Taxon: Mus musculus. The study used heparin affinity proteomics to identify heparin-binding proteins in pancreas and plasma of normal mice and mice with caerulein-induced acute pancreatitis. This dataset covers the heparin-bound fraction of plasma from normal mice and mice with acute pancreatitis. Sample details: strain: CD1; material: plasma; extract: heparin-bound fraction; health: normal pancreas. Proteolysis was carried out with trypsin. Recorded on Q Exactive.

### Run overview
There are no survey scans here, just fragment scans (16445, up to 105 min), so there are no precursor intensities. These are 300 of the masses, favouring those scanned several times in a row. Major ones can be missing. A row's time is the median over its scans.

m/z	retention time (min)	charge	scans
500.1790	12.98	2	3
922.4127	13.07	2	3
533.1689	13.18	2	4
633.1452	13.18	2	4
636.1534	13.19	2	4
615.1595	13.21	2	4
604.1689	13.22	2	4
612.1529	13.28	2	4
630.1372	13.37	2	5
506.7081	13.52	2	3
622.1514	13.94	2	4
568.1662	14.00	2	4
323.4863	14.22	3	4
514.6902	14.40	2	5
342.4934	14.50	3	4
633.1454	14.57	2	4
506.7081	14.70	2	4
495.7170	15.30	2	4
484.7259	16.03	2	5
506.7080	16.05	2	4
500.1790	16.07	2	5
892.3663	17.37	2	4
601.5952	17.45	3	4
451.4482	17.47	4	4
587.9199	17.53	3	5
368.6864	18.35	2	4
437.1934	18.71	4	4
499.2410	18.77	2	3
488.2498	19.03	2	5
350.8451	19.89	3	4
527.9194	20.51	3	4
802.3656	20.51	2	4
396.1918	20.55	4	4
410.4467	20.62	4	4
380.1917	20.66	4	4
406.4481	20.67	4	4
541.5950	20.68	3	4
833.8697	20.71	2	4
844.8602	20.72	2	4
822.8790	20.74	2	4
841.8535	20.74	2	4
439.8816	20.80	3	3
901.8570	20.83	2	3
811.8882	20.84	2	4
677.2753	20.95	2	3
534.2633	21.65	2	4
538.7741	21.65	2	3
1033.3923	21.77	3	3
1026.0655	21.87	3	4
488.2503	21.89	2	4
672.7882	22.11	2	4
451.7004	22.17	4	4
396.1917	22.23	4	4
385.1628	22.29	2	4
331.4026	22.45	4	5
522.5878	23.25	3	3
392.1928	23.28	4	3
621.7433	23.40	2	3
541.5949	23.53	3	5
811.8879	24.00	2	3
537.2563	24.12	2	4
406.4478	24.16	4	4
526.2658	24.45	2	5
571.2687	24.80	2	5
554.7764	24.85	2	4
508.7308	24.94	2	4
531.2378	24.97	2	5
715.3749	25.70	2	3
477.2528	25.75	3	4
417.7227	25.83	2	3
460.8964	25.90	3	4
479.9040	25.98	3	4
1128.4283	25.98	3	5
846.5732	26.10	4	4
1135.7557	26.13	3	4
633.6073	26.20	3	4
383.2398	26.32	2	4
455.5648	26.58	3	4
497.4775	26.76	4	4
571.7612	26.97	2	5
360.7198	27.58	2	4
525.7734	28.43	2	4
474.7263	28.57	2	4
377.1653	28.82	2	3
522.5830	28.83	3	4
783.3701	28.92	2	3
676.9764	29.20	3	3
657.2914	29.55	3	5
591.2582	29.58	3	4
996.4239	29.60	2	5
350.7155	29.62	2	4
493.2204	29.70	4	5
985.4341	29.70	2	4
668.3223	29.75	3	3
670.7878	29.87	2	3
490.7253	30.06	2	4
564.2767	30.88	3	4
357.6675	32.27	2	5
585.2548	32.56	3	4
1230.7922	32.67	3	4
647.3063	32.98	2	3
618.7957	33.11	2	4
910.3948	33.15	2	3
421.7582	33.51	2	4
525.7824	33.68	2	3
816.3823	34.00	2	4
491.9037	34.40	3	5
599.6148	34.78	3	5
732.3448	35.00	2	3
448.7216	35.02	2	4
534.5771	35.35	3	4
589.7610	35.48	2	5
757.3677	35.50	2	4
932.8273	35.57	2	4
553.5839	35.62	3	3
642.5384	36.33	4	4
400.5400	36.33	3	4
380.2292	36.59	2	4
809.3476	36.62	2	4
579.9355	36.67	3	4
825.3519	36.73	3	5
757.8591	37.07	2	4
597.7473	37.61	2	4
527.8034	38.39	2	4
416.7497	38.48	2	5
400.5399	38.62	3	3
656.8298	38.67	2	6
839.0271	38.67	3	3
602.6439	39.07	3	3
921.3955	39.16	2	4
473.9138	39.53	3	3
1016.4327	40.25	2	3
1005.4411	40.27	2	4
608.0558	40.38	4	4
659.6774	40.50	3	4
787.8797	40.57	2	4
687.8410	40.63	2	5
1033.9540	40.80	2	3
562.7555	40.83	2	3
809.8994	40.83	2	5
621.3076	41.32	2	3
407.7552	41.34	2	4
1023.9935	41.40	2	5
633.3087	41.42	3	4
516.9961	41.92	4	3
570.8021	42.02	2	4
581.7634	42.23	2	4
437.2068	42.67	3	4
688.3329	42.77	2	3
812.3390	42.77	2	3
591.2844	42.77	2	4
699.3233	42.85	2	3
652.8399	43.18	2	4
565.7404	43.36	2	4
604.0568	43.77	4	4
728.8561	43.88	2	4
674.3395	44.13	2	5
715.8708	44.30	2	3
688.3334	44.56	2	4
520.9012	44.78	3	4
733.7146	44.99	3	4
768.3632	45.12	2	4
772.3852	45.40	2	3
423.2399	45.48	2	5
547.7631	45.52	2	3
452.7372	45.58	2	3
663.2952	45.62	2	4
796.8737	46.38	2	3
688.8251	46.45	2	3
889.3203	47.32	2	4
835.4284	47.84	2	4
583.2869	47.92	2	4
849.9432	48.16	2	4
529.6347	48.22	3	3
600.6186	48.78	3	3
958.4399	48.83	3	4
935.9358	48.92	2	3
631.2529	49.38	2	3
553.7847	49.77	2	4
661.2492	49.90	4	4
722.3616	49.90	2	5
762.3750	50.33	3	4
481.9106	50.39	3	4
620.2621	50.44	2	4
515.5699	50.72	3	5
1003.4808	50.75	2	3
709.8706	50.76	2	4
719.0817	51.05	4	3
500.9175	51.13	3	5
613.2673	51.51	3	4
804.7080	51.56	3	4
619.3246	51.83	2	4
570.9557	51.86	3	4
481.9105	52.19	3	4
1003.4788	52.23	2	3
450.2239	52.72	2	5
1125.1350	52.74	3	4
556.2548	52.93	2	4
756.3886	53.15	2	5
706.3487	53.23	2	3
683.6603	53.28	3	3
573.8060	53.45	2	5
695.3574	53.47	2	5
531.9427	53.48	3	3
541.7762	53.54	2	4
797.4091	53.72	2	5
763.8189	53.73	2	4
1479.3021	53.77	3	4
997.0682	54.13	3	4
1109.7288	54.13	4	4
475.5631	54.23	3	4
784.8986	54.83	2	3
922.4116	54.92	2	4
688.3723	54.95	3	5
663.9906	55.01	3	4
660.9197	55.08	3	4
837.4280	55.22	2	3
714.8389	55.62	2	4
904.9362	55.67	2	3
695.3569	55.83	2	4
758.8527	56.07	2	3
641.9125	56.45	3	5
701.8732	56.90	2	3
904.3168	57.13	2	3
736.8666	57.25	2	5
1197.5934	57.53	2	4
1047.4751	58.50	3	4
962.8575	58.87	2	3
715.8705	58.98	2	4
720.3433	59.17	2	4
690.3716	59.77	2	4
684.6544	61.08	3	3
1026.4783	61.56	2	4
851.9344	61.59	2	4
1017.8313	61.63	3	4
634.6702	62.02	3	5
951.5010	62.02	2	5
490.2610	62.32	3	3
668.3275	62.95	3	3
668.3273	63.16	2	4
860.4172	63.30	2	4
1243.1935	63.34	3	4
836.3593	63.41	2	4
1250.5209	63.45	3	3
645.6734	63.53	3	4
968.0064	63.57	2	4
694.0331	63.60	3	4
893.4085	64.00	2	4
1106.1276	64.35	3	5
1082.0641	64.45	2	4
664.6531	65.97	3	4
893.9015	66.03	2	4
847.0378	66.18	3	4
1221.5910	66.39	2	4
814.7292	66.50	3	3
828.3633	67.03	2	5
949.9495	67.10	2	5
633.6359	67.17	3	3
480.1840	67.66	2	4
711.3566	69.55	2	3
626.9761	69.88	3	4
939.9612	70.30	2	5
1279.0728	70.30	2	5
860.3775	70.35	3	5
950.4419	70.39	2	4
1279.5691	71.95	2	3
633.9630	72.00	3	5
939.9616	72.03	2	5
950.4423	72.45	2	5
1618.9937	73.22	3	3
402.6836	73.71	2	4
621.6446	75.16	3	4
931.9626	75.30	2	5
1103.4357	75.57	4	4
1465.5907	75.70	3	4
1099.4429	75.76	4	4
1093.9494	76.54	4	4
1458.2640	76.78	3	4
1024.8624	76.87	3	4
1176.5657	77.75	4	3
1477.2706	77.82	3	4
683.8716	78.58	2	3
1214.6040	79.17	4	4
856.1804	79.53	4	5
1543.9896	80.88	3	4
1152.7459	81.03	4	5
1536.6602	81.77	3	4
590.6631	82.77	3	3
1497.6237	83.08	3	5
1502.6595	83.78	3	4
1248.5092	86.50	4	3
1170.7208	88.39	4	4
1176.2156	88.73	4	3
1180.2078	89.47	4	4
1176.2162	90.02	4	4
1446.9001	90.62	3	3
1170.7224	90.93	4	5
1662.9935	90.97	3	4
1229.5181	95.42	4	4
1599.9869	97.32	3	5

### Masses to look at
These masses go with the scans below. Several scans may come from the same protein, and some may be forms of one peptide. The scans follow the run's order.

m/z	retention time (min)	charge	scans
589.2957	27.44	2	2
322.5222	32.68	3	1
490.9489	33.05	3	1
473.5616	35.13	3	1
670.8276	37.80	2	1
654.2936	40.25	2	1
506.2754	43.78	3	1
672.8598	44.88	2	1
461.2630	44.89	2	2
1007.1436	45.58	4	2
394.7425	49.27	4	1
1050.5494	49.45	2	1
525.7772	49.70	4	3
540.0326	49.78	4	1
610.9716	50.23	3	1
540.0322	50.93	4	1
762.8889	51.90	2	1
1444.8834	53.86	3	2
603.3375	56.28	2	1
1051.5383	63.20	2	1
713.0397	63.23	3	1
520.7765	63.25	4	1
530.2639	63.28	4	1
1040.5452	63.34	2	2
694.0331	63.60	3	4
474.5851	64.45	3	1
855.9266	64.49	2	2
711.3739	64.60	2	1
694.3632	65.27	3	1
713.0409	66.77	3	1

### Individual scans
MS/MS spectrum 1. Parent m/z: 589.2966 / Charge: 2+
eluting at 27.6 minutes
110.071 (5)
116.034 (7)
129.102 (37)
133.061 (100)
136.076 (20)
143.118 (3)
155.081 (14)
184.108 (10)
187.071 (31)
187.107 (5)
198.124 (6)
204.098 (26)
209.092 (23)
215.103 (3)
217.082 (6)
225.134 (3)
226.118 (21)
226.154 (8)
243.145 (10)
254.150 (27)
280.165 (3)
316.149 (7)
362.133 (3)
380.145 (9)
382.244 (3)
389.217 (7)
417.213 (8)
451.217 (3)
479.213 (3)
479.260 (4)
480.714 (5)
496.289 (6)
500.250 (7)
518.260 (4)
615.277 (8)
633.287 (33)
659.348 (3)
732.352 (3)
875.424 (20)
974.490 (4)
Peptide call: NKPGVYTDVAN
ID confidence: 99%
Other candidates: none
From: Coagulation factor XII (F12, Q80YC5)
Fragment assignments: 133.06 y1; 204.10 y2; 243.15 b2; 496.29 b5; 659.35 b6; 875.42 b8; 974.49 b9; 116.03 y1-17; 187.07 y2-17; 225.13 b2-18; 226.12 b2-17; 479.26 b5-17; 155.08 int PG; 187.11 int DV-28; 215.10 int DV; 217.08 int TD; 226.15 int KP; 254.15 int PGV; 316.15 int TDV; 362.13 int YTD-18; 380.15 int YTD; 382.24 int KPGV; 417.21 int PGVY; 479.21 int VYTD; 518.26 int PGVYT; 633.29 int PGVYTD; 136.08 Y immonium

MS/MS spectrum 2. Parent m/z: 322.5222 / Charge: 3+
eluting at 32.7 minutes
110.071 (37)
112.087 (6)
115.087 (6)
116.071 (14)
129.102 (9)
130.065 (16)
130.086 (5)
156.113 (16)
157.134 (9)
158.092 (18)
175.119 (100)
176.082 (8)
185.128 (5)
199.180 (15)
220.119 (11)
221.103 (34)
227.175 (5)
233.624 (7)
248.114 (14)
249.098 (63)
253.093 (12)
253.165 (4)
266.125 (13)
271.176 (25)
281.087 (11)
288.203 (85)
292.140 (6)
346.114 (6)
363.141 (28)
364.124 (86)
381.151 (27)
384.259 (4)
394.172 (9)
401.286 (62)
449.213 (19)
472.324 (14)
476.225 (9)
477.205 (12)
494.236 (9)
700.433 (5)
Peptide call: QHDLALLR
ID confidence: 99%
Other candidates: none
From: Coagulation factor XII (F12, Q80YC5)
Fragment assignments: 175.12 y1; 288.20 y2; 401.29 y3; 472.32 y4; 700.43 y6; 266.13 b2; 381.15 b3; 494.24 b4; 158.09 y1-17; 271.18 y2-17; 384.26 y3-17; 248.11 b2-18; 249.10 b2-17; 363.14 b3-18; 364.12 b3-17; 476.23 b4-18; 477.21 b4-17; 157.13 int LA-28; 185.13 int LA; 199.18 int LL-28; 227.18 int LL; 253.09 int HD; 110.07 H immonium; 112.09 R-17 immonium

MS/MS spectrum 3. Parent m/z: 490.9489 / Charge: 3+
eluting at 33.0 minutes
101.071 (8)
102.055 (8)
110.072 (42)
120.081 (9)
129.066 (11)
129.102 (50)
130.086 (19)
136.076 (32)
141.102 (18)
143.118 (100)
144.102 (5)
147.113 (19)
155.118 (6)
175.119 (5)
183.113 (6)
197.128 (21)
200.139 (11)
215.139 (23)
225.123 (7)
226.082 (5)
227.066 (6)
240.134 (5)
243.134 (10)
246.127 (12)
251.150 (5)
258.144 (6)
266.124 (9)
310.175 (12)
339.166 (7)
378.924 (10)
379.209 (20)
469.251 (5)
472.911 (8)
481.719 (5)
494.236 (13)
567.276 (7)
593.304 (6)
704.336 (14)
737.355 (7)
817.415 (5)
Peptide call: unidentified

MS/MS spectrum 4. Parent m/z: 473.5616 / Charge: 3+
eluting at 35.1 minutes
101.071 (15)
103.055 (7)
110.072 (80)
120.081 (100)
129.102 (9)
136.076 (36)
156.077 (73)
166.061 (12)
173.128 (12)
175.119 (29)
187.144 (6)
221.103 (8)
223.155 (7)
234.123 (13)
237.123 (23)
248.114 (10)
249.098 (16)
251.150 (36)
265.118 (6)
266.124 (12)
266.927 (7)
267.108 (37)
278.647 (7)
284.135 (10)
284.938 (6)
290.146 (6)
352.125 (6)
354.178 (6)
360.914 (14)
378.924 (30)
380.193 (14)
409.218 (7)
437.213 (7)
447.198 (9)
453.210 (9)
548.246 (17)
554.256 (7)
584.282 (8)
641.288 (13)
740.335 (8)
Peptide call: LHEGFSSITYQH
ID confidence: 99%
Other candidates: none
From: Coagulation factor XII (F12, Q80YC5)
Fragment assignments: 156.08 y1; 284.14 y2; 447.20 y3; 548.25 y4; 251.15 b2; 380.19 b3; 437.21 b4; 584.28 b5; 266.12 y2-18; 267.11 y2-17; 740.34 b7-18; 223.16 a2; 409.22 a4; 237.12 int TY-28; 265.12 int TY; 101.07 Q immonium; 110.07 H immonium; 120.08 F immonium; 136.08 Y immonium

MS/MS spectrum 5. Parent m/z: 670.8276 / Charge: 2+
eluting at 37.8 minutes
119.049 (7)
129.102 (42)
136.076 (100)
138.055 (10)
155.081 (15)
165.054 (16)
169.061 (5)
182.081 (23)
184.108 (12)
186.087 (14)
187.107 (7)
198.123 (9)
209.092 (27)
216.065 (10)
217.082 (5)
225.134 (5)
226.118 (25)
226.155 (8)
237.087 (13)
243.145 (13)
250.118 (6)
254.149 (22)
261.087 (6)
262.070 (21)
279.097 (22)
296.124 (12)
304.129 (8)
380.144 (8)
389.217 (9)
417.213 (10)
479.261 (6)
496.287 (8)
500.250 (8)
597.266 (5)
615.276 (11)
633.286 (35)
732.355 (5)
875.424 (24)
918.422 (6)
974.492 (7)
Relative to scan 1, the neutral mass is about 163.06 Da heavier. The peaks in common include scan 1's b2, b5, b8 and b9. Moved by the same mass: scan 1's y1 to 296.12 (y2 here).
Peptide call: NKPGVYTDVANY
ID confidence: 99%
Other candidates: none
From: Coagulation factor XII (F12, Q80YC5)
Fragment assignments: 182.08 y1; 296.12 y2; 243.15 b2; 496.29 b5; 875.42 b8; 974.49 b9; 279.10 y2-17; 225.13 b2-18; 226.12 b2-17; 479.26 b5-17; 155.08 int PG; 186.09 int AN; 217.08 int TD; 226.16 int KP; 254.15 int PGV; 380.14 int YTD; 417.21 int PGVY; 633.29 int PGVYTD; 136.08 Y immonium

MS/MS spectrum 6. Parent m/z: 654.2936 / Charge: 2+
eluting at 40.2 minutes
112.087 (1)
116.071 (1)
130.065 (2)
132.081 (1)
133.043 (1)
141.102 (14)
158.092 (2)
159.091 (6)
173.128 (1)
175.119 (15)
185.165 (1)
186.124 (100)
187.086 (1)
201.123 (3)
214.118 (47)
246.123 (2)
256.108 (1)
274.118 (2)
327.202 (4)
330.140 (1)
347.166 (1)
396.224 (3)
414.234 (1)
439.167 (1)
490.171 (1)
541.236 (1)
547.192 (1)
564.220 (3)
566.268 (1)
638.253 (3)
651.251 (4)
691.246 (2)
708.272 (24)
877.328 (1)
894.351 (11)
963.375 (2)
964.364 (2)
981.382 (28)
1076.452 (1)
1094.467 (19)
Peptide call: [Carbamidomethyl]-GVISWGSGC[Carbamidomethyl]GDR
ID confidence: 70%
Other candidates: none
From: Coagulation factor XII (F12, Q80YC5), if the peptide is right
Fragment assignments: 175.12 y1; 347.17 y3; 564.22 y5; 651.25 y6; 708.27 y7; 894.35 y8; 981.38 y9; 1094.47 y10; 214.12 b2; 327.20 b3; 414.23 b4; 158.09 y1-17; 330.14 y3-17; 490.17 y4-17; 547.19 y5-17; 691.25 y7-17; 877.33 y8-17; 439.17 y8-17(2+); 963.38 y9-18; 964.36 y9-17; 1076.45 y10-18; 396.22 b4-18; 186.12 a2; 173.13 int IS-28; 201.12 int IS; 246.12 int SW-28; 256.11 int SW-18; 274.12 int SW; 112.09 R-17 immonium; 133.04 C(cam) immonium; 159.09 W immonium

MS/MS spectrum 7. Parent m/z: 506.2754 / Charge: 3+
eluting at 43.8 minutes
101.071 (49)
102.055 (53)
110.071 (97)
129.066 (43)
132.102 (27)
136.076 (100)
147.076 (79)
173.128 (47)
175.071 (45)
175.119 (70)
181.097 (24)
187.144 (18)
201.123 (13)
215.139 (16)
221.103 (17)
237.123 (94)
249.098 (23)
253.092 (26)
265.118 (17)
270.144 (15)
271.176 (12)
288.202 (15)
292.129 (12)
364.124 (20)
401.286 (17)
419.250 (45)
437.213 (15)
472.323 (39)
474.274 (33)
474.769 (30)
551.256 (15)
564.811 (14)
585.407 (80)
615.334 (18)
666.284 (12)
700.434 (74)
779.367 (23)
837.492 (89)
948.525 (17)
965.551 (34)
Relative to scan 2, this peptide measures about 551.26 Da heavier. The peaks in common include that scan's y1, y2, y3, y4 and y6.
Peptide call: SSITYQHDLALLR
ID confidence: 99%
Other candidates: none
From: Coagulation factor XII (F12, Q80YC5)
Fragment assignments: 175.12 y1; 288.20 y2; 401.29 y3; 472.32 y4; 585.41 y5; 700.43 y6; 837.49 y7; 419.25 y7(2+); 965.55 y8; 564.81 y9(2+); 615.33 y10(2+); 175.07 b2; 271.18 y2-17; 948.53 y8-17; 474.27 y8-18(2+); 474.77 y8-17(2+); 270.14 b3-18; 147.08 a2; 173.13 int SI-28; 187.14 int IT-28; 201.12 int SI; 215.14 int IT; 237.12 int TY-28; 253.09 int HD; 265.12 int TY; 292.13 int YQ; 437.21 int HDLA; 101.07 Q immonium; 110.07 H immonium; 136.08 Y immonium

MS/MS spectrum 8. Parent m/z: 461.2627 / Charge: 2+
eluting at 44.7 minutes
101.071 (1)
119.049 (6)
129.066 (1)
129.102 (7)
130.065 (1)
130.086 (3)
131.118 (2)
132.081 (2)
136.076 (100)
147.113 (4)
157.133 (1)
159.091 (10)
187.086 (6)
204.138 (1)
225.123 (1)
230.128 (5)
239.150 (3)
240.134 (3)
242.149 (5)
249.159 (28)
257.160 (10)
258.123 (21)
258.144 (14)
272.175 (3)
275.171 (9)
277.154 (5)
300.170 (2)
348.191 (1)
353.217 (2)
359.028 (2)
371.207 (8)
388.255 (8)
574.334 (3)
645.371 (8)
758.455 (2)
Peptide call: YLAWIQK
ID confidence: 99%
Other candidates: none
From: Coagulation factor XII (F12, Q80YC5)
Fragment assignments: 147.11 y1; 275.17 y2; 388.26 y3; 574.33 y4; 645.37 y5; 758.46 y6; 277.15 b2; 348.19 b3; 129.10 y1-18; 130.09 y1-17; 257.16 y2-18; 258.14 y2-17; 249.16 a2; 230.13 int AW-28; 242.15 int IQ; 258.12 int AW; 272.18 int WI-28; 300.17 int WI; 371.21 int LAW; 101.07 Q immonium; 136.08 Y immonium; 159.09 W immonium

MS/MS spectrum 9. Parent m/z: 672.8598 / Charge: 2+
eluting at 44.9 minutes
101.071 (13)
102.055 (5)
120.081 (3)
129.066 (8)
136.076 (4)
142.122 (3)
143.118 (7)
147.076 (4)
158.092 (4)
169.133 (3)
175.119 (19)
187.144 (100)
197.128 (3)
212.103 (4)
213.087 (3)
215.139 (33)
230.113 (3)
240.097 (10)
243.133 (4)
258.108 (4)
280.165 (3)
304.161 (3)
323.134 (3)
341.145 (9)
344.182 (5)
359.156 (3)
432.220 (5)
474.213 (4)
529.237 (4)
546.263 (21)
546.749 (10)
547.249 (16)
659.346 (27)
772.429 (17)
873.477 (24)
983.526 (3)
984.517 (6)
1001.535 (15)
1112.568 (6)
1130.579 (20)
Peptide call: unidentified

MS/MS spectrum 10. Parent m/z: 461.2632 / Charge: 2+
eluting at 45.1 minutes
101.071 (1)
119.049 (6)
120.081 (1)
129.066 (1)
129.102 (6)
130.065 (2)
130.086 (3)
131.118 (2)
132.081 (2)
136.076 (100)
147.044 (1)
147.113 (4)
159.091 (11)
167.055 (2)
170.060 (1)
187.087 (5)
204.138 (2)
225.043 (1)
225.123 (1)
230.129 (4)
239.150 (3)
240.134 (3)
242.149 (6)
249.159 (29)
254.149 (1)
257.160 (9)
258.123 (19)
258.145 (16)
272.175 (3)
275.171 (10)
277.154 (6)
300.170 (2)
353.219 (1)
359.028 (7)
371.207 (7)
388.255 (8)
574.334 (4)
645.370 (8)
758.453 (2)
The same precursor as scan 8 and at about the same time. The peaks in common include that scan's b2, y1, y2, y3, y4, y5 and y6.
Peptide call: YLAWIQK
ID confidence: 99%
Other candidates: none
From: Coagulation factor XII (F12, Q80YC5)
Fragment assignments: 147.11 y1; 275.17 y2; 388.26 y3; 574.33 y4; 645.37 y5; 758.45 y6; 277.15 b2; 129.10 y1-18; 130.09 y1-17; 257.16 y2-18; 258.15 y2-17; 249.16 a2; 230.13 int AW-28; 242.15 int IQ; 258.12 int AW; 272.18 int WI-28; 300.17 int WI; 371.21 int LAW; 101.07 Q immonium; 136.08 Y immonium; 159.09 W immonium

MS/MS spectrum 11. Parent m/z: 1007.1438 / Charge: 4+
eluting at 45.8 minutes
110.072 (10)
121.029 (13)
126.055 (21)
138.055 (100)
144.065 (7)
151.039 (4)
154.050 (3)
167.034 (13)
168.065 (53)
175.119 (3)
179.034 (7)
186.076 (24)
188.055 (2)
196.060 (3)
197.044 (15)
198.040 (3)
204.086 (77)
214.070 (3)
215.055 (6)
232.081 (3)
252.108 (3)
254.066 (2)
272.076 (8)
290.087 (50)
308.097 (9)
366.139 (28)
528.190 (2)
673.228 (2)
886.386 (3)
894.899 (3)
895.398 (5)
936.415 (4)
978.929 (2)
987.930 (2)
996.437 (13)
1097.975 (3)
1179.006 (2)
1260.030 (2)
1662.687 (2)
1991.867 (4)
Peptide call: not identified

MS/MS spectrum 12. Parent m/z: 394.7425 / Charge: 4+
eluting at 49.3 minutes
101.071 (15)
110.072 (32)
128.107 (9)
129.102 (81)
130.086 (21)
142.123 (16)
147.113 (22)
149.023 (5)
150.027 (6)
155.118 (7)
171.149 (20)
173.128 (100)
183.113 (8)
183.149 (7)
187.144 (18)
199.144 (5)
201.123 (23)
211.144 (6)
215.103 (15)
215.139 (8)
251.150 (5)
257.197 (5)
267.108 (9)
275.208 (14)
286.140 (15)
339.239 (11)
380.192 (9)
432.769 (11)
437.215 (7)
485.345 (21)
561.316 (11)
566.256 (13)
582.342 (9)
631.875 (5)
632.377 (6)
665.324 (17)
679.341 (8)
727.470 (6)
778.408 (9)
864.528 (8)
Peptide call: ITVVDALHEIPLKK
ID confidence: 99%
Other candidates: none
From: Insulin-like growth factor-binding protein 7 (Igfbp7, Q61581)
Fragment assignments: 147.11 y1; 275.21 y2; 485.35 y4; 727.47 y6; 864.53 y7; 432.77 y7(2+); 582.34 y10(2+); 631.88 y11(2+); 215.14 b2; 129.10 y1-18; 130.09 y1-17; 257.20 y2-18; 187.14 a2; 286.14 int VDA; 339.24 int PLK; 380.19 int LHE; 437.22 int DALH; 110.07 H immonium; 632.38 y11(2+) iso1

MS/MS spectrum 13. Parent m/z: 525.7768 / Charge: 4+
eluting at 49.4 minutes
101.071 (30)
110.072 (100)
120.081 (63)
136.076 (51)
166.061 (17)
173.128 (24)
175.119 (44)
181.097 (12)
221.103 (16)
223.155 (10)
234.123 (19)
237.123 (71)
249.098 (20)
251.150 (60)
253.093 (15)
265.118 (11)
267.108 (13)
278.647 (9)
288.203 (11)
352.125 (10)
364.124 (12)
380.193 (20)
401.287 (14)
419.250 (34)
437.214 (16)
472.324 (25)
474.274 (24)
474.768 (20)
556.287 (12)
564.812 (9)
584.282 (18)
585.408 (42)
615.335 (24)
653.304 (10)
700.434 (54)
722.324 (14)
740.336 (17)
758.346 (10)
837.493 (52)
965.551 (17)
Compared with scan 7, this peptide measures about 583.27 Da heavier. Shared peaks include that scan's y4, y5, y6, y7, y7(2+), y8, y9(2+) and y10(2+). Moved by the same mass: that scan's b2 to 758.35 (b7 here).
Peptide call: LHEGFSSITYQHDLALLR
ID confidence: 99%
Other candidates: none
From: Coagulation factor XII (F12, Q80YC5)
Fragment assignments: 175.12 y1; 288.20 y2; 401.29 y3; 472.32 y4; 585.41 y5; 700.43 y6; 837.49 y7; 419.25 y7(2+); 965.55 y8; 564.81 y9(2+); 615.34 y10(2+); 251.15 b2; 380.19 b3; 437.21 b4; 584.28 b5; 758.35 b7; 474.27 y8-18(2+); 474.77 y8-17(2+); 653.30 b6-18; 740.34 b7-18; 223.16 a2; 556.29 a5; 237.12 int TY-28; 249.10 int HE-18; 253.09 int HD; 265.12 int TY; 267.11 int HE; 101.07 Q immonium; 110.07 H immonium; 120.08 F immonium; 136.08 Y immonium

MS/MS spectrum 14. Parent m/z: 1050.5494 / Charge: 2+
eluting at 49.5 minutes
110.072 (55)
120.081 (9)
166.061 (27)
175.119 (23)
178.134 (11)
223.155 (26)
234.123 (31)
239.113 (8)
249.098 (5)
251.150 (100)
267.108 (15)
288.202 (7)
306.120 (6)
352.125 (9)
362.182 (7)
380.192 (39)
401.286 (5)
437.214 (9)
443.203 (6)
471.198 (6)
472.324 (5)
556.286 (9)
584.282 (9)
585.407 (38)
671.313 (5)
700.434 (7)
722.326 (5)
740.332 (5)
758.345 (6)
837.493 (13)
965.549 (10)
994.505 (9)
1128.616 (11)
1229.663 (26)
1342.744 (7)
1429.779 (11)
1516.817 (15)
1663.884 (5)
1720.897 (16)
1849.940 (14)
Same neutral mass as scan 13, in a different charge state and at about the same time. Recurring here: scan 13's y1, y2, y3, y4, y5, y6, y7 and y8.
Peptide call: LHEGFSSITYQHDLALLR
ID confidence: 99%
Other candidates: none
From: Coagulation factor XII (F12, Q80YC5)
Fragment assignments: 175.12 y1; 288.20 y2; 401.29 y3; 472.32 y4; 585.41 y5; 700.43 y6; 837.49 y7; 965.55 y8; 1128.62 y9; 1229.66 y10; 1342.74 y11; 1429.78 y12; 1516.82 y13; 1663.88 y14; 1720.90 y15; 1849.94 y16; 251.15 b2; 380.19 b3; 437.21 b4; 584.28 b5; 671.31 b6; 758.35 b7; 362.18 b3-18; 740.33 b7-18; 223.16 a2; 556.29 a5; 239.11 int HE-28; 249.10 int HE-18; 267.11 int HE; 471.20 int HEGF; 110.07 H immonium; 120.08 F immonium

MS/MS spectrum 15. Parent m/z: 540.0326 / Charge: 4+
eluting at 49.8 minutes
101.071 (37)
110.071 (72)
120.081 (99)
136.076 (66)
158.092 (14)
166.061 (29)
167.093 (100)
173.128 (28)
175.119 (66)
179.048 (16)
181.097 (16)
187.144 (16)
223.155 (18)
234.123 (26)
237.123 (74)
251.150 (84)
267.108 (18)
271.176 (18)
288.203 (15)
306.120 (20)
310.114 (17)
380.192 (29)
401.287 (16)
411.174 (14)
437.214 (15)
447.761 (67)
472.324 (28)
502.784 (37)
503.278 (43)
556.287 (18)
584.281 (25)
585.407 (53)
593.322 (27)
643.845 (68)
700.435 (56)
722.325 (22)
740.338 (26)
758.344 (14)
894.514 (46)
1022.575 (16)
Compared with scan 14, the neutral mass is about 57.02 Da heavier. Recurring here: that scan's b5, b7, y1, y2, y3, y4, y5 and y6. Moved by the same mass: that scan's y7 to 894.51, y8 to 1022.58.
Peptide call: LHEGFSSITYQH[Carbamidomethyl]DLALLR
ID confidence: 90%
Other candidates: none
From: Coagulation factor XII (F12, Q80YC5)
Fragment assignments: 175.12 y1; 288.20 y2; 401.29 y3; 472.32 y4; 585.41 y5; 700.44 y6; 894.51 y7; 447.76 y7(2+); 1022.58 y8; 593.32 y9(2+); 643.85 y10(2+); 251.15 b2; 380.19 b3; 437.21 b4; 584.28 b5; 758.34 b7; 158.09 y1-17; 271.18 y2-17; 502.78 y8-18(2+); 503.28 y8-17(2+); 740.34 b7-18; 223.16 a2; 556.29 a5; 267.11 int HE; 310.11 int H[Carbamidomethyl]D; 101.07 Q immonium; 110.07 H immonium; 120.08 F immonium; 136.08 Y immonium

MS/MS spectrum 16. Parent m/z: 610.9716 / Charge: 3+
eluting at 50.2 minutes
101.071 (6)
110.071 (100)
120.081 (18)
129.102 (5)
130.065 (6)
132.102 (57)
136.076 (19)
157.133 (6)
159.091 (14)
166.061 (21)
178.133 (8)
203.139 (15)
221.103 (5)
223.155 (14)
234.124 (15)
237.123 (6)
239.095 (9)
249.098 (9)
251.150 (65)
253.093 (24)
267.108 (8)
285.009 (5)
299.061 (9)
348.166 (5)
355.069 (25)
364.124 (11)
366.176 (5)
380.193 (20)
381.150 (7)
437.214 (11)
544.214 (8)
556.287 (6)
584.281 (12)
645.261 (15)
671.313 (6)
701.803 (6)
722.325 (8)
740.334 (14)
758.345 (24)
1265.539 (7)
Compared with scan 13, the neutral mass is about 269.19 Da lighter. Recurring here: that scan's b2, b3, b4, b5 and b7. Shifted by that mass: that scan's y3 to 132.10 (y1 here), y4 to 203.14 (y2 here).
Peptide call: LHEGFSSITYQHDLAL
ID confidence: 99%
Other candidates: none
From: Coagulation factor XII (F12, Q80YC5)
Fragment assignments: 132.10 y1; 203.14 y2; 251.15 b2; 380.19 b3; 437.21 b4; 584.28 b5; 671.31 b6; 758.35 b7; 740.33 b7-18; 223.16 a2; 556.29 a5; 249.10 int HE-18; 253.09 int HD; 267.11 int HE; 366.18 int HDL; 381.15 int QHD; 544.21 int YQHD; 101.07 Q immonium; 110.07 H immonium; 120.08 F immonium; 136.08 Y immonium

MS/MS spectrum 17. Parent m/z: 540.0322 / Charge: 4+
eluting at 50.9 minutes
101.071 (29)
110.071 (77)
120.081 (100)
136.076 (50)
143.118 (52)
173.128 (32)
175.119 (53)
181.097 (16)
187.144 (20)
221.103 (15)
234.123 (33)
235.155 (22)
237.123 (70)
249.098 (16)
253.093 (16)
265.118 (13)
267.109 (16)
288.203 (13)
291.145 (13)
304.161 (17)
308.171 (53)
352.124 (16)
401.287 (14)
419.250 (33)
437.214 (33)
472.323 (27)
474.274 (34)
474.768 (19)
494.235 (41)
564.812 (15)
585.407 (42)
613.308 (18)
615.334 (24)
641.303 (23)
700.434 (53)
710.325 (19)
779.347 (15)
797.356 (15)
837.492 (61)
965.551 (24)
Peptide call: [Carbamidomethyl]-LHEGFSSITYQHDLALLR
ID confidence: 40%
Other candidates: LH[Carbamidomethyl]EGFSSITYQHDLALLR (prob. 30%)
Same sequence; the site is what is uncertain.
From: Coagulation factor XII (F12, Q80YC5), if the peptide is right
Fragment assignments under the best match: 175.12 y1; 288.20 y2; 401.29 y3; 472.32 y4; 585.41 y5; 700.43 y6; 837.49 y7; 419.25 y7(2+); 965.55 y8; 564.81 y9(2+); 615.33 y10(2+); 308.17 b2; 437.21 b3; 494.24 b4; 641.30 b5; 474.27 y8-18(2+); 474.77 y8-17(2+); 710.33 b6-18; 797.36 b7-18; 143.12 a1; 613.31 a5; 237.12 int TY-28; 249.10 int HE-18; 253.09 int HD; 265.12 int TY; 267.11 int HE; 101.07 Q immonium; 110.07 H immonium; 120.08 F immonium; 136.08 Y immonium

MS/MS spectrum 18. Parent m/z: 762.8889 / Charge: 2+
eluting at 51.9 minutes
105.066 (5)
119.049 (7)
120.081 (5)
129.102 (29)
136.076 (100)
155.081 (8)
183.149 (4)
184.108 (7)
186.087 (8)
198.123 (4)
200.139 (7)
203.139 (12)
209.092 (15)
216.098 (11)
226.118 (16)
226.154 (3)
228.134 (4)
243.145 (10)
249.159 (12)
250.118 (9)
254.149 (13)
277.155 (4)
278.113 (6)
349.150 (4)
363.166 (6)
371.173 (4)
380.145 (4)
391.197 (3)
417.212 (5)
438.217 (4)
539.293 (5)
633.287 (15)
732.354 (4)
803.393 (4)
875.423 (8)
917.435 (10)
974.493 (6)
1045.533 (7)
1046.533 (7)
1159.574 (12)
Relative to scan 5, the neutral mass is about 184.12 Da heavier. The peaks in common include that scan's b2, b8 and b9.
Peptide call: NKPGVYTDVANYLA
ID confidence: 85%
Other candidates: none
From: Coagulation factor XII (F12, Q80YC5)
Fragment assignments: 203.14 y2; 243.15 b2; 875.42 b8; 438.22 b8(2+); 974.49 b9; 1045.53 b10; 1159.57 b11; 226.12 b2-17; 155.08 int PG; 186.09 int AN; 226.15 int KP; 249.16 int YL-28; 250.12 int NY-28; 254.15 int PGV; 277.16 int YL; 278.11 int NY; 349.15 int ANY; 380.15 int YTD; 391.20 int NYL; 417.21 int PGVY; 633.29 int PGVYTD; 136.08 Y immonium; 1046.53 b10 iso1

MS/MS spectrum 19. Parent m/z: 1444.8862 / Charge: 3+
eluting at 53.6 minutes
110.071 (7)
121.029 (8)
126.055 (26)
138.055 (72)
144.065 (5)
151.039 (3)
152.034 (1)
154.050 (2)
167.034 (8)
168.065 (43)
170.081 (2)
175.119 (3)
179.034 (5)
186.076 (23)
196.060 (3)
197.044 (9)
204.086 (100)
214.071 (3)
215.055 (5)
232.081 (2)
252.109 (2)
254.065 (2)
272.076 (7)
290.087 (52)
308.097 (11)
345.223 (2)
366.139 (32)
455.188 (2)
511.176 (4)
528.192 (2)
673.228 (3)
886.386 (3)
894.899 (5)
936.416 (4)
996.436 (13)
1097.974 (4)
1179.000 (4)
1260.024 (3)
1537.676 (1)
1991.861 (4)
Peptide call: HN[Glycan:HexNAc4Hex5NeuGc3]QSC[Carbamidomethyl]EWC[Carbamidomethyl]QTLAVR
ID confidence: 90%
Other candidates: none
From: Coagulation factor XII (F12, Q80YC5)
Fragment assignments: 175.12 y1; 345.22 y3; 1537.68 y12; 252.11 b2; 138.06 HexNAc fragment; 144.07 HexNAc fragment; 168.07 HexNAc-2H2O; 186.08 HexNAc-H2O; 204.09 HexNAc; 290.09 NeuGc-H2O; 308.10 NeuGc; 366.14 HexHexNAc; 528.19 Hex2HexNAc; 894.90 Y0(2+); 996.44 Y1(2+); 1097.97 Y2(2+); 1179.00 Y3(2+); 1260.02 Y4(2+); 1991.86 Y1; 110.07 H immonium

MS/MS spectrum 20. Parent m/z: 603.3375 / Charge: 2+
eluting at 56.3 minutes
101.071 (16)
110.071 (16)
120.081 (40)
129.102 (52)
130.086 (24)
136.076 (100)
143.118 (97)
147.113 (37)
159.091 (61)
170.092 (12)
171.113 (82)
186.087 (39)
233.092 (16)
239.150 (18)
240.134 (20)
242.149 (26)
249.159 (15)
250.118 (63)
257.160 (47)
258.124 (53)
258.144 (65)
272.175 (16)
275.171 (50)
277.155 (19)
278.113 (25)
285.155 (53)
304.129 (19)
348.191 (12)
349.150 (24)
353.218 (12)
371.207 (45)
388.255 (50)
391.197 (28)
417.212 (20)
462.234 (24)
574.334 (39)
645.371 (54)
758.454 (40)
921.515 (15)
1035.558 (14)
Compared with scan 10, the neutral mass is about 284.15 Da heavier. The peaks in common include that scan's y1, y2, y3, y4, y5 and y6.
Peptide call: VANYLAWIQK
ID confidence: 99%
Other candidates: none
From: Coagulation factor XII (F12, Q80YC5)
Fragment assignments: 147.11 y1; 275.17 y2; 388.26 y3; 574.33 y4; 645.37 y5; 758.45 y6; 921.52 y7; 1035.56 y8; 171.11 b2; 285.16 b3; 129.10 y1-18; 130.09 y1-17; 258.14 y2-17; 143.12 a2; 257.16 a3; 186.09 int AN; 242.15 int IQ; 249.16 int YL-28; 250.12 int NY-28; 258.12 int AW; 277.16 int YL; 278.11 int NY; 348.19 int YLA; 349.15 int ANY; 371.21 int LAW; 391.20 int NYL; 462.23 int ANYL; 101.07 Q immonium; 136.08 Y immonium; 159.09 W immonium

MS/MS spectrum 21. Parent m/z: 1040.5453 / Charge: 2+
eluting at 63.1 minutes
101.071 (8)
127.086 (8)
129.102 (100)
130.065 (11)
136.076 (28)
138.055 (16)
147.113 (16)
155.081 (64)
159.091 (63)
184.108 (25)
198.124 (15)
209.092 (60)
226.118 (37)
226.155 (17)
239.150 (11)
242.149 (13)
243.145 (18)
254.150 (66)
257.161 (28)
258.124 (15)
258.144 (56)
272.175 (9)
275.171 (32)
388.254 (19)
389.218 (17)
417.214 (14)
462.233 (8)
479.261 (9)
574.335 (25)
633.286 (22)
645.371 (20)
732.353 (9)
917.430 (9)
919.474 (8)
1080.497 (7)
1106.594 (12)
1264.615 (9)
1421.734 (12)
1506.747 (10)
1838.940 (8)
Relative to scan 20, the neutral mass is about 874.42 Da heavier. Shared peaks include that scan's y1, y2, y3, y4 and y5.
Peptide call: NKPGVYTDVANYLAWIQK
ID confidence: 90%
Other candidates: none
From: Coagulation factor XII (F12, Q80YC5)
Fragment assignments: 147.11 y1; 275.17 y2; 388.25 y3; 574.34 y4; 645.37 y5; 1106.59 y9; 1421.73 y12; 919.47 y16(2+); 243.15 b2; 1506.75 b14; 129.10 y1-18; 257.16 y2-18; 258.14 y2-17; 226.12 b2-17; 479.26 b5-17; 254.15 int PGV; 417.21 int PGVY; 462.23 int ANYL; 633.29 int PGVYTD; 101.07 Q immonium; 136.08 Y immonium; 159.09 W immonium

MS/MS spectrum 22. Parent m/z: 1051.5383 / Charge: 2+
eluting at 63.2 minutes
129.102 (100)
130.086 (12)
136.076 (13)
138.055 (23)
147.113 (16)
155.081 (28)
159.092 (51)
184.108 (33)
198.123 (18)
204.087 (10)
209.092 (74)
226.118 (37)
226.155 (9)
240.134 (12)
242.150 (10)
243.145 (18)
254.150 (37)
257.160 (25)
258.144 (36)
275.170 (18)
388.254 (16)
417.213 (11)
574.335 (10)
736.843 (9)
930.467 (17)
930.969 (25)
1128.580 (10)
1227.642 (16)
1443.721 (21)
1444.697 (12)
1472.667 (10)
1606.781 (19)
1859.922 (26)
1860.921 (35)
Peptide call: no peptide assigned

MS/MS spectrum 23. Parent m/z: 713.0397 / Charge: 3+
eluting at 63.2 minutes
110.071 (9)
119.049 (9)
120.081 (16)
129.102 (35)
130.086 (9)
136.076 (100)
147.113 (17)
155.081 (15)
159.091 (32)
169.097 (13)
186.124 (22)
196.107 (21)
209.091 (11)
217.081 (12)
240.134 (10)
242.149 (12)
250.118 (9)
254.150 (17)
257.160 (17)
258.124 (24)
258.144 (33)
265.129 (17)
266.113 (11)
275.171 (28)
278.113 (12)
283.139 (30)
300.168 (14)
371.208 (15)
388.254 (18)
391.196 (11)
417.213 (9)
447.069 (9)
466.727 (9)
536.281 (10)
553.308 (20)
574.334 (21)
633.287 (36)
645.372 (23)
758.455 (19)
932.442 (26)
Against scan 21, the neutral mass is about 57.02 Da heavier. The peaks in common include scan 21's y1, y2, y3, y4 and y5. Shifted by that mass: that scan's b2 to 300.17.
Peptide call: [Carbamidomethyl]-NKPGVYTDVANYLAWIQK
ID confidence: 65%
Other candidates: NK[Carbamidomethyl]PGVYTDVANYLAWIQK (prob. 5%)
Same sequence; the site is what is uncertain.
From: Coagulation factor XII (F12, Q80YC5), if the peptide is right
Fragment assignments under the best match: 147.11 y1; 275.17 y2; 388.25 y3; 574.33 y4; 645.37 y5; 758.46 y6; 300.17 b2; 553.31 b5; 932.44 b8; 466.73 b8(2+); 129.10 y1-18; 130.09 y1-17; 257.16 y2-18; 258.14 y2-17; 283.14 b2-17; 536.28 b5-17; 155.08 int PG; 217.08 int TD; 242.15 int IQ; 250.12 int NY-28; 254.15 int PGV; 258.12 int AW; 278.11 int NY; 371.21 int LAW; 391.20 int NYL; 417.21 int PGVY; 633.29 int PGVYTD; 136.08 Y immonium; 159.09 W immonium

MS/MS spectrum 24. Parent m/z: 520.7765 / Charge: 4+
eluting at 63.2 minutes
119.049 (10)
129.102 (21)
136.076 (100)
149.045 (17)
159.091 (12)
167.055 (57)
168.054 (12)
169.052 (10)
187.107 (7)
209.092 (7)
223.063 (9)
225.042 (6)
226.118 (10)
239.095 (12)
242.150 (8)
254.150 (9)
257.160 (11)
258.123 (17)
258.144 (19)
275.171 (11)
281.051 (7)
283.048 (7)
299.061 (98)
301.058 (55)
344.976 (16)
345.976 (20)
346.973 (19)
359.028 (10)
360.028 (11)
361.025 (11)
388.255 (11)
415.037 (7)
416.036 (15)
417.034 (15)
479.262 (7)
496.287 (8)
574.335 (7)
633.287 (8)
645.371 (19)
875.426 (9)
Same neutral mass as scan 21, in a different charge state and at about the same time. The peaks in common include scan 21's y2, y3, y4 and y5.
Peptide call: NKPGVYTDVANYLAWIQK
ID confidence: 90%
Other candidates: none
From: Coagulation factor XII (F12, Q80YC5)
Fragment assignments: 275.17 y2; 388.26 y3; 574.34 y4; 645.37 y5; 496.29 b5; 875.43 b8; 129.10 y1-18; 257.16 y2-18; 258.14 y2-17; 226.12 b2-17; 479.26 b5-17; 254.15 int PGV; 633.29 int PGVYTD; 136.08 Y immonium; 159.09 W immonium

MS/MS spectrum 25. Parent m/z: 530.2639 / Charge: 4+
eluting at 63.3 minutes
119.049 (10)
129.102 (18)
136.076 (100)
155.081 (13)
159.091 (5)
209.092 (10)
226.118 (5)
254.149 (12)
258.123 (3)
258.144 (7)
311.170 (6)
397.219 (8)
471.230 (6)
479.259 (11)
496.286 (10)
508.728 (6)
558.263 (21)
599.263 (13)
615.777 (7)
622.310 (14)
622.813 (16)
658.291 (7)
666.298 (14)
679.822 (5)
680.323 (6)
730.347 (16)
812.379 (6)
Peptide call: NKPGVYTDVANYLAWIQK with a calcium ion in place of two protons (+37.947 Da); the site is not settled
ID confidence: 40%
Other candidates: none
From: Coagulation factor XII (F12, Q80YC5), if the peptide is right
Fragment assignments: 679.82 y11(2+); 730.35 y12(2+); 397.22 b4; 496.29 b5; 599.26 b11(2+); 129.10 y1-18; 258.14 y2-17; 226.12 b2-17; 479.26 b5-17; 155.08 int PG; 254.15 int PGV; 258.12 int AW; 136.08 Y immonium; 159.09 W immonium; 680.32 y11(2+) iso1

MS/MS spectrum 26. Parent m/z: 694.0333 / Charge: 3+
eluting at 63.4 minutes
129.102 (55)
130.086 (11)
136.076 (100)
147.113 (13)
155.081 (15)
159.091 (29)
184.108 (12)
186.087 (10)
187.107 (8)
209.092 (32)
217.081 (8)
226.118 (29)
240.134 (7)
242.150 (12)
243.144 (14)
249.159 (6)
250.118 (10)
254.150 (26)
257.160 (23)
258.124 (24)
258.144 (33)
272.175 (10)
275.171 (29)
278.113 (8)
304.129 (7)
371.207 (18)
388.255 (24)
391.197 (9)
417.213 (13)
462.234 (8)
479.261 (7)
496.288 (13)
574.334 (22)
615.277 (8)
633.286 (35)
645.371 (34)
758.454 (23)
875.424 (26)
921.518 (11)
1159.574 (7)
The same neutral mass as scan 24, at another charge and at about the same time. Shared peaks include that scan's b5, b8, y2, y3, y4 and y5.
Peptide call: NKPGVYTDVANYLAWIQK
ID confidence: 99%
Other candidates: none
From: Coagulation factor XII (F12, Q80YC5)
Fragment assignments: 147.11 y1; 275.17 y2; 388.26 y3; 574.33 y4; 645.37 y5; 758.45 y6; 921.52 y7; 243.14 b2; 496.29 b5; 875.42 b8; 1159.57 b11; 129.10 y1-18; 130.09 y1-17; 257.16 y2-18; 258.14 y2-17; 226.12 b2-17; 479.26 b5-17; 240.13 b5-17(2+); 155.08 int PG; 186.09 int AN; 217.08 int TD; 242.15 int IQ; 250.12 int NY-28; 254.15 int PGV; 258.12 int AW; 278.11 int NY; 371.21 int LAW; 391.20 int NYL; 417.21 int PGVY; 462.23 int ANYL; 633.29 int PGVYTD; 136.08 Y immonium; 159.09 W immonium

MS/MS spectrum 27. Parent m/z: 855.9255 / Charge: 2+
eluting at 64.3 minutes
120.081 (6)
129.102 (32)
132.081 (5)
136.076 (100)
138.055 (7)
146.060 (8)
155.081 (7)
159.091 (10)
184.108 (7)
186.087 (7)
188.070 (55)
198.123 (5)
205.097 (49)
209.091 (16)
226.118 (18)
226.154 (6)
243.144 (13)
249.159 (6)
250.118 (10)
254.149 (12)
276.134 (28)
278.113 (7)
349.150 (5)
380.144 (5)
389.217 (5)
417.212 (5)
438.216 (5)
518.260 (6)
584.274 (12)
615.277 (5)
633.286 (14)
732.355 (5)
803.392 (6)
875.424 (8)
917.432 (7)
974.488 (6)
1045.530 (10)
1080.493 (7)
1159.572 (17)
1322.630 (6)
Against scan 18, the neutral mass is about 186.07 Da heavier. Recurring here: that scan's b2, b8, b8(2+), b9, b10 and b11. Shifted by that mass: scan 18's y2 to 389.22 (y3 here).
Peptide call: NKPGVYTDVANYLAW
ID confidence: 99%
Other candidates: none
From: Coagulation factor XII (F12, Q80YC5)
Fragment assignments: 205.10 y1; 276.13 y2; 389.22 y3; 243.14 b2; 875.42 b8; 438.22 b8(2+); 974.49 b9; 1045.53 b10; 1159.57 b11; 1322.63 b12; 226.12 b2-17; 155.08 int PG; 186.09 int AN; 226.15 int KP; 250.12 int NY-28; 254.15 int PGV; 278.11 int NY; 349.15 int ANY; 380.14 int YTD; 417.21 int PGVY; 518.26 int PGVYT; 633.29 int PGVYTD; 136.08 Y immonium; 159.09 W immonium

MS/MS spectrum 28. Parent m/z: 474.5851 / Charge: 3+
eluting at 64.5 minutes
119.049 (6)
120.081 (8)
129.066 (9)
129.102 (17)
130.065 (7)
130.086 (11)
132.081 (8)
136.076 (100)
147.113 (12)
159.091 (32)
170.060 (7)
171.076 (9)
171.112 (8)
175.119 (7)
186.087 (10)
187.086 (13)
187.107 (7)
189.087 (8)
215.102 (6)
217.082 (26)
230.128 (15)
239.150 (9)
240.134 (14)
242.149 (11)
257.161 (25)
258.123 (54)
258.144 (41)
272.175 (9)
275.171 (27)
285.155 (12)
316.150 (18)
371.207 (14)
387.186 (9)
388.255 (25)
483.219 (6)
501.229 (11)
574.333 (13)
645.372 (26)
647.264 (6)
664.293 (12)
Compared with scan 20, the neutral mass is about 216.07 Da heavier. Recurring here: that scan's y1, y2, y3, y4 and y5. Moved by the same mass: scan 20's b2 to 387.19 (b4 here), b3 to 501.23 (b5 here).
Peptide call: TDVANYLAWIQK
ID confidence: 99%
Other candidates: none
From: Coagulation factor XII (F12, Q80YC5)
Fragment assignments: 147.11 y1; 275.17 y2; 388.26 y3; 574.33 y4; 645.37 y5; 217.08 b2; 316.15 b3; 387.19 b4; 501.23 b5; 664.29 b6; 129.10 y1-18; 130.09 y1-17; 257.16 y2-18; 258.14 y2-17; 483.22 b5-18; 647.26 b6-17; 189.09 a2; 171.11 int VA; 186.09 int AN; 187.11 int DV-28; 215.10 int DV; 230.13 int AW-28; 242.15 int IQ; 258.12 int AW; 285.16 int VAN; 371.21 int LAW; 136.08 Y immonium; 159.09 W immonium

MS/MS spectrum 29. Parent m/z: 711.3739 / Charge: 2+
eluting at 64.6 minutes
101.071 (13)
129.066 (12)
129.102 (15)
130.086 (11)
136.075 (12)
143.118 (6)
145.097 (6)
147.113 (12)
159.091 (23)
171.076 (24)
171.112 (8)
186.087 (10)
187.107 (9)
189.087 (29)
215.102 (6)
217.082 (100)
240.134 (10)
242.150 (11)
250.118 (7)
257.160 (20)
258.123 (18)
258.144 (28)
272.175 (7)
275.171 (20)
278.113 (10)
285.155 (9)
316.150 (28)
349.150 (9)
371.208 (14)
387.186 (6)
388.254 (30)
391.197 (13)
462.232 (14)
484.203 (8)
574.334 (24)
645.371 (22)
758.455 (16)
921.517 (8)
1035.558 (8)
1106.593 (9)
Same neutral mass as scan 28, in a different charge state and at about the same time. Recurring here: that scan's b2, b3, b4, y1, y2, y3, y4 and y5.
Peptide call: TDVANYLAWIQK
ID confidence: 99%
Other candidates: none
From: Coagulation factor XII (F12, Q80YC5)
Fragment assignments: 147.11 y1; 275.17 y2; 388.25 y3; 574.33 y4; 645.37 y5; 758.46 y6; 921.52 y7; 1035.56 y8; 1106.59 y9; 217.08 b2; 316.15 b3; 387.19 b4; 129.10 y1-18; 130.09 y1-17; 257.16 y2-18; 258.14 y2-17; 484.20 b5-17; 189.09 a2; 143.12 int VA-28; 171.11 int VA; 186.09 int AN; 187.11 int DV-28; 215.10 int DV; 242.15 int IQ; 250.12 int NY-28; 258.12 int AW; 278.11 int NY; 285.16 int VAN; 349.15 int ANY; 371.21 int LAW; 391.20 int NYL; 462.23 int ANYL; 101.07 Q immonium; 136.08 Y immonium; 159.09 W immonium

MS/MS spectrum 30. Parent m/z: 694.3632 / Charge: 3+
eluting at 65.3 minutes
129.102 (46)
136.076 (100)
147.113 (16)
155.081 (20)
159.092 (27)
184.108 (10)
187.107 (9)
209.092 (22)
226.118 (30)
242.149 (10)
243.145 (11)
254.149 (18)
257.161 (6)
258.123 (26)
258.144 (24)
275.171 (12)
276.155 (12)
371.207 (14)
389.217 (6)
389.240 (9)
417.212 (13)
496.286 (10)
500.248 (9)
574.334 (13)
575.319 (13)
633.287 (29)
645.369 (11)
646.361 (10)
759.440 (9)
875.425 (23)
Relative to scan 26, this peptide measures about 0.99 Da heavier. Shared peaks include that scan's b2, b5, b8 and y1. Moved by the same mass: that scan's y2 to 276.16, y3 to 389.24, y4 to 575.32, y5 to 646.36, y6 to 759.44.
Peptide call: NKPGVYTDVANYLAWIQ[Deamidated]K
ID confidence: 85%
Other candidates: none
From: Coagulation factor XII (F12, Q80YC5)
Fragment assignments: 147.11 y1; 276.16 y2; 389.24 y3; 575.32 y4; 646.36 y5; 759.44 y6; 243.15 b2; 496.29 b5; 875.43 b8; 129.10 y1-18; 258.14 y2-18; 226.12 b2-17; 155.08 int PG; 254.15 int PGV; 258.12 int AW; 371.21 int LAW; 417.21 int PGVY; 500.25 int AWIQ[Deamidated]; 633.29 int PGVYTD; 136.08 Y immonium; 159.09 W immonium

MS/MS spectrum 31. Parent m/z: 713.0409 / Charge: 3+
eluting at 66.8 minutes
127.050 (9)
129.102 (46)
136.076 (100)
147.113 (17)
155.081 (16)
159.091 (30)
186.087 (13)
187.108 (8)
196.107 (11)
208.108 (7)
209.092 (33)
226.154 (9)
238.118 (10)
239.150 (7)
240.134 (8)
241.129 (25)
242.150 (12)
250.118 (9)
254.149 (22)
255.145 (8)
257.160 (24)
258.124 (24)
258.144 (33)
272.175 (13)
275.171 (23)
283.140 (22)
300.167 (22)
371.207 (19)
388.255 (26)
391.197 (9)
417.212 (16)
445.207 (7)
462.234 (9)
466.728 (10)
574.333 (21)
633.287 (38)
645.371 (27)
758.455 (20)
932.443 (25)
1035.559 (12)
Compared with scan 26, the neutral mass is about 57.02 Da heavier. Shared peaks include that scan's y1, y2, y3, y4, y5 and y6. Moved by the same mass: scan 26's b2 to 300.17, b8 to 932.44.
Peptide call: [Carbamidomethyl]-NKPGVYTDVANYLAWIQK
ID confidence: 65%
Other candidates: NK[Carbamidomethyl]PGVYTDVANYLAWIQK (prob. 10%)
Same sequence; the site is what is uncertain.
From: Coagulation factor XII (F12, Q80YC5), if the peptide is right
Fragment assignments under the best match: 147.11 y1; 275.17 y2; 388.26 y3; 574.33 y4; 645.37 y5; 758.46 y6; 1035.56 y8; 300.17 b2; 932.44 b8; 466.73 b8(2+); 129.10 y1-18; 257.16 y2-18; 258.14 y2-17; 283.14 b2-17; 272.18 a2; 155.08 int PG; 186.09 int AN; 226.15 int KP; 242.15 int IQ; 254.15 int PGV; 258.12 int AW; 371.21 int LAW; 391.20 int NYL; 417.21 int PGVY; 462.23 int ANYL; 633.29 int PGVYTD; 136.08 Y immonium; 159.09 W immonium

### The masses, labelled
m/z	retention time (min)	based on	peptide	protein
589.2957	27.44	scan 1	NKPGVYTDVAN	F12
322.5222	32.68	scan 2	QHDLALLR	F12
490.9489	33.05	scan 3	no label	-
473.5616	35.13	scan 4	LHEGFSSITYQH	F12
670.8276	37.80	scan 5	NKPGVYTDVANY	F12
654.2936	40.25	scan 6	[Carbamidomethyl]-GVISWGSGC[Carbamidomethyl]GDR (uncertain)	F12, if the peptide is right
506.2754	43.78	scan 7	SSITYQHDLALLR	F12
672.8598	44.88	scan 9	no label	-
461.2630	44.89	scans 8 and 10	YLAWIQK	F12
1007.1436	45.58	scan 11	no label	-
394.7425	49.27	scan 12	ITVVDALHEIPLKK	Igfbp7
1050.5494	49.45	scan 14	LHEGFSSITYQHDLALLR	F12
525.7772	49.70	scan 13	LHEGFSSITYQHDLALLR	F12
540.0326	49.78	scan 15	LHEGFSSITYQH[Carbamidomethyl]DLALLR	F12
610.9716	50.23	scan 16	LHEGFSSITYQHDLAL	F12
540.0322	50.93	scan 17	[Carbamidomethyl]-LHEGFSSITYQHDLALLR (only a guess)	F12, if the peptide is right
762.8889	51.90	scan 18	NKPGVYTDVANYLA	F12
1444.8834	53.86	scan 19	HN[Glycan:HexNAc4Hex5NeuGc3]QSC[Carbamidomethyl]EWC[Carbamidomethyl]QTLAVR	F12
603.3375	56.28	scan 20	VANYLAWIQK	F12
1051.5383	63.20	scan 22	no label	-
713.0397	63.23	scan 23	[Carbamidomethyl]-NKPGVYTDVANYLAWIQK (uncertain)	F12, if the peptide is right
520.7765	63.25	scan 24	NKPGVYTDVANYLAWIQK	F12
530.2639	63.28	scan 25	NKPGVYTDVANYLAWIQK plus a calcium ion in place of two protons (+37.947 Da), site not determined (only a guess)	F12, if the peptide is right
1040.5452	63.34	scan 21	NKPGVYTDVANYLAWIQK	F12
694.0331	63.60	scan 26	NKPGVYTDVANYLAWIQK	F12
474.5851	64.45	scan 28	TDVANYLAWIQK	F12
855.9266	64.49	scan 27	NKPGVYTDVANYLAW	F12
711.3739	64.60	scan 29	TDVANYLAWIQK	F12
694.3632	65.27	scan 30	NKPGVYTDVANYLAWIQ[Deamidated]K	F12
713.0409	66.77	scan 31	[Carbamidomethyl]-NKPGVYTDVANYLAWIQK (uncertain)	F12, if the peptide is right

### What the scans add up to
- Scans 1, 2, 4, 5, 7, 8, 10, 13, 14, 15, 16, 18, 19, 20, 21, 24, 26, 27, 28, 29 and 30: 14 peptides of Coagulation factor XII (F12, Q80YC5). These scans cover residues 414-427, 431-448 and 576-593 of its 597 residues. Scans 6, 17, 23, 25 and 31 may belong here too.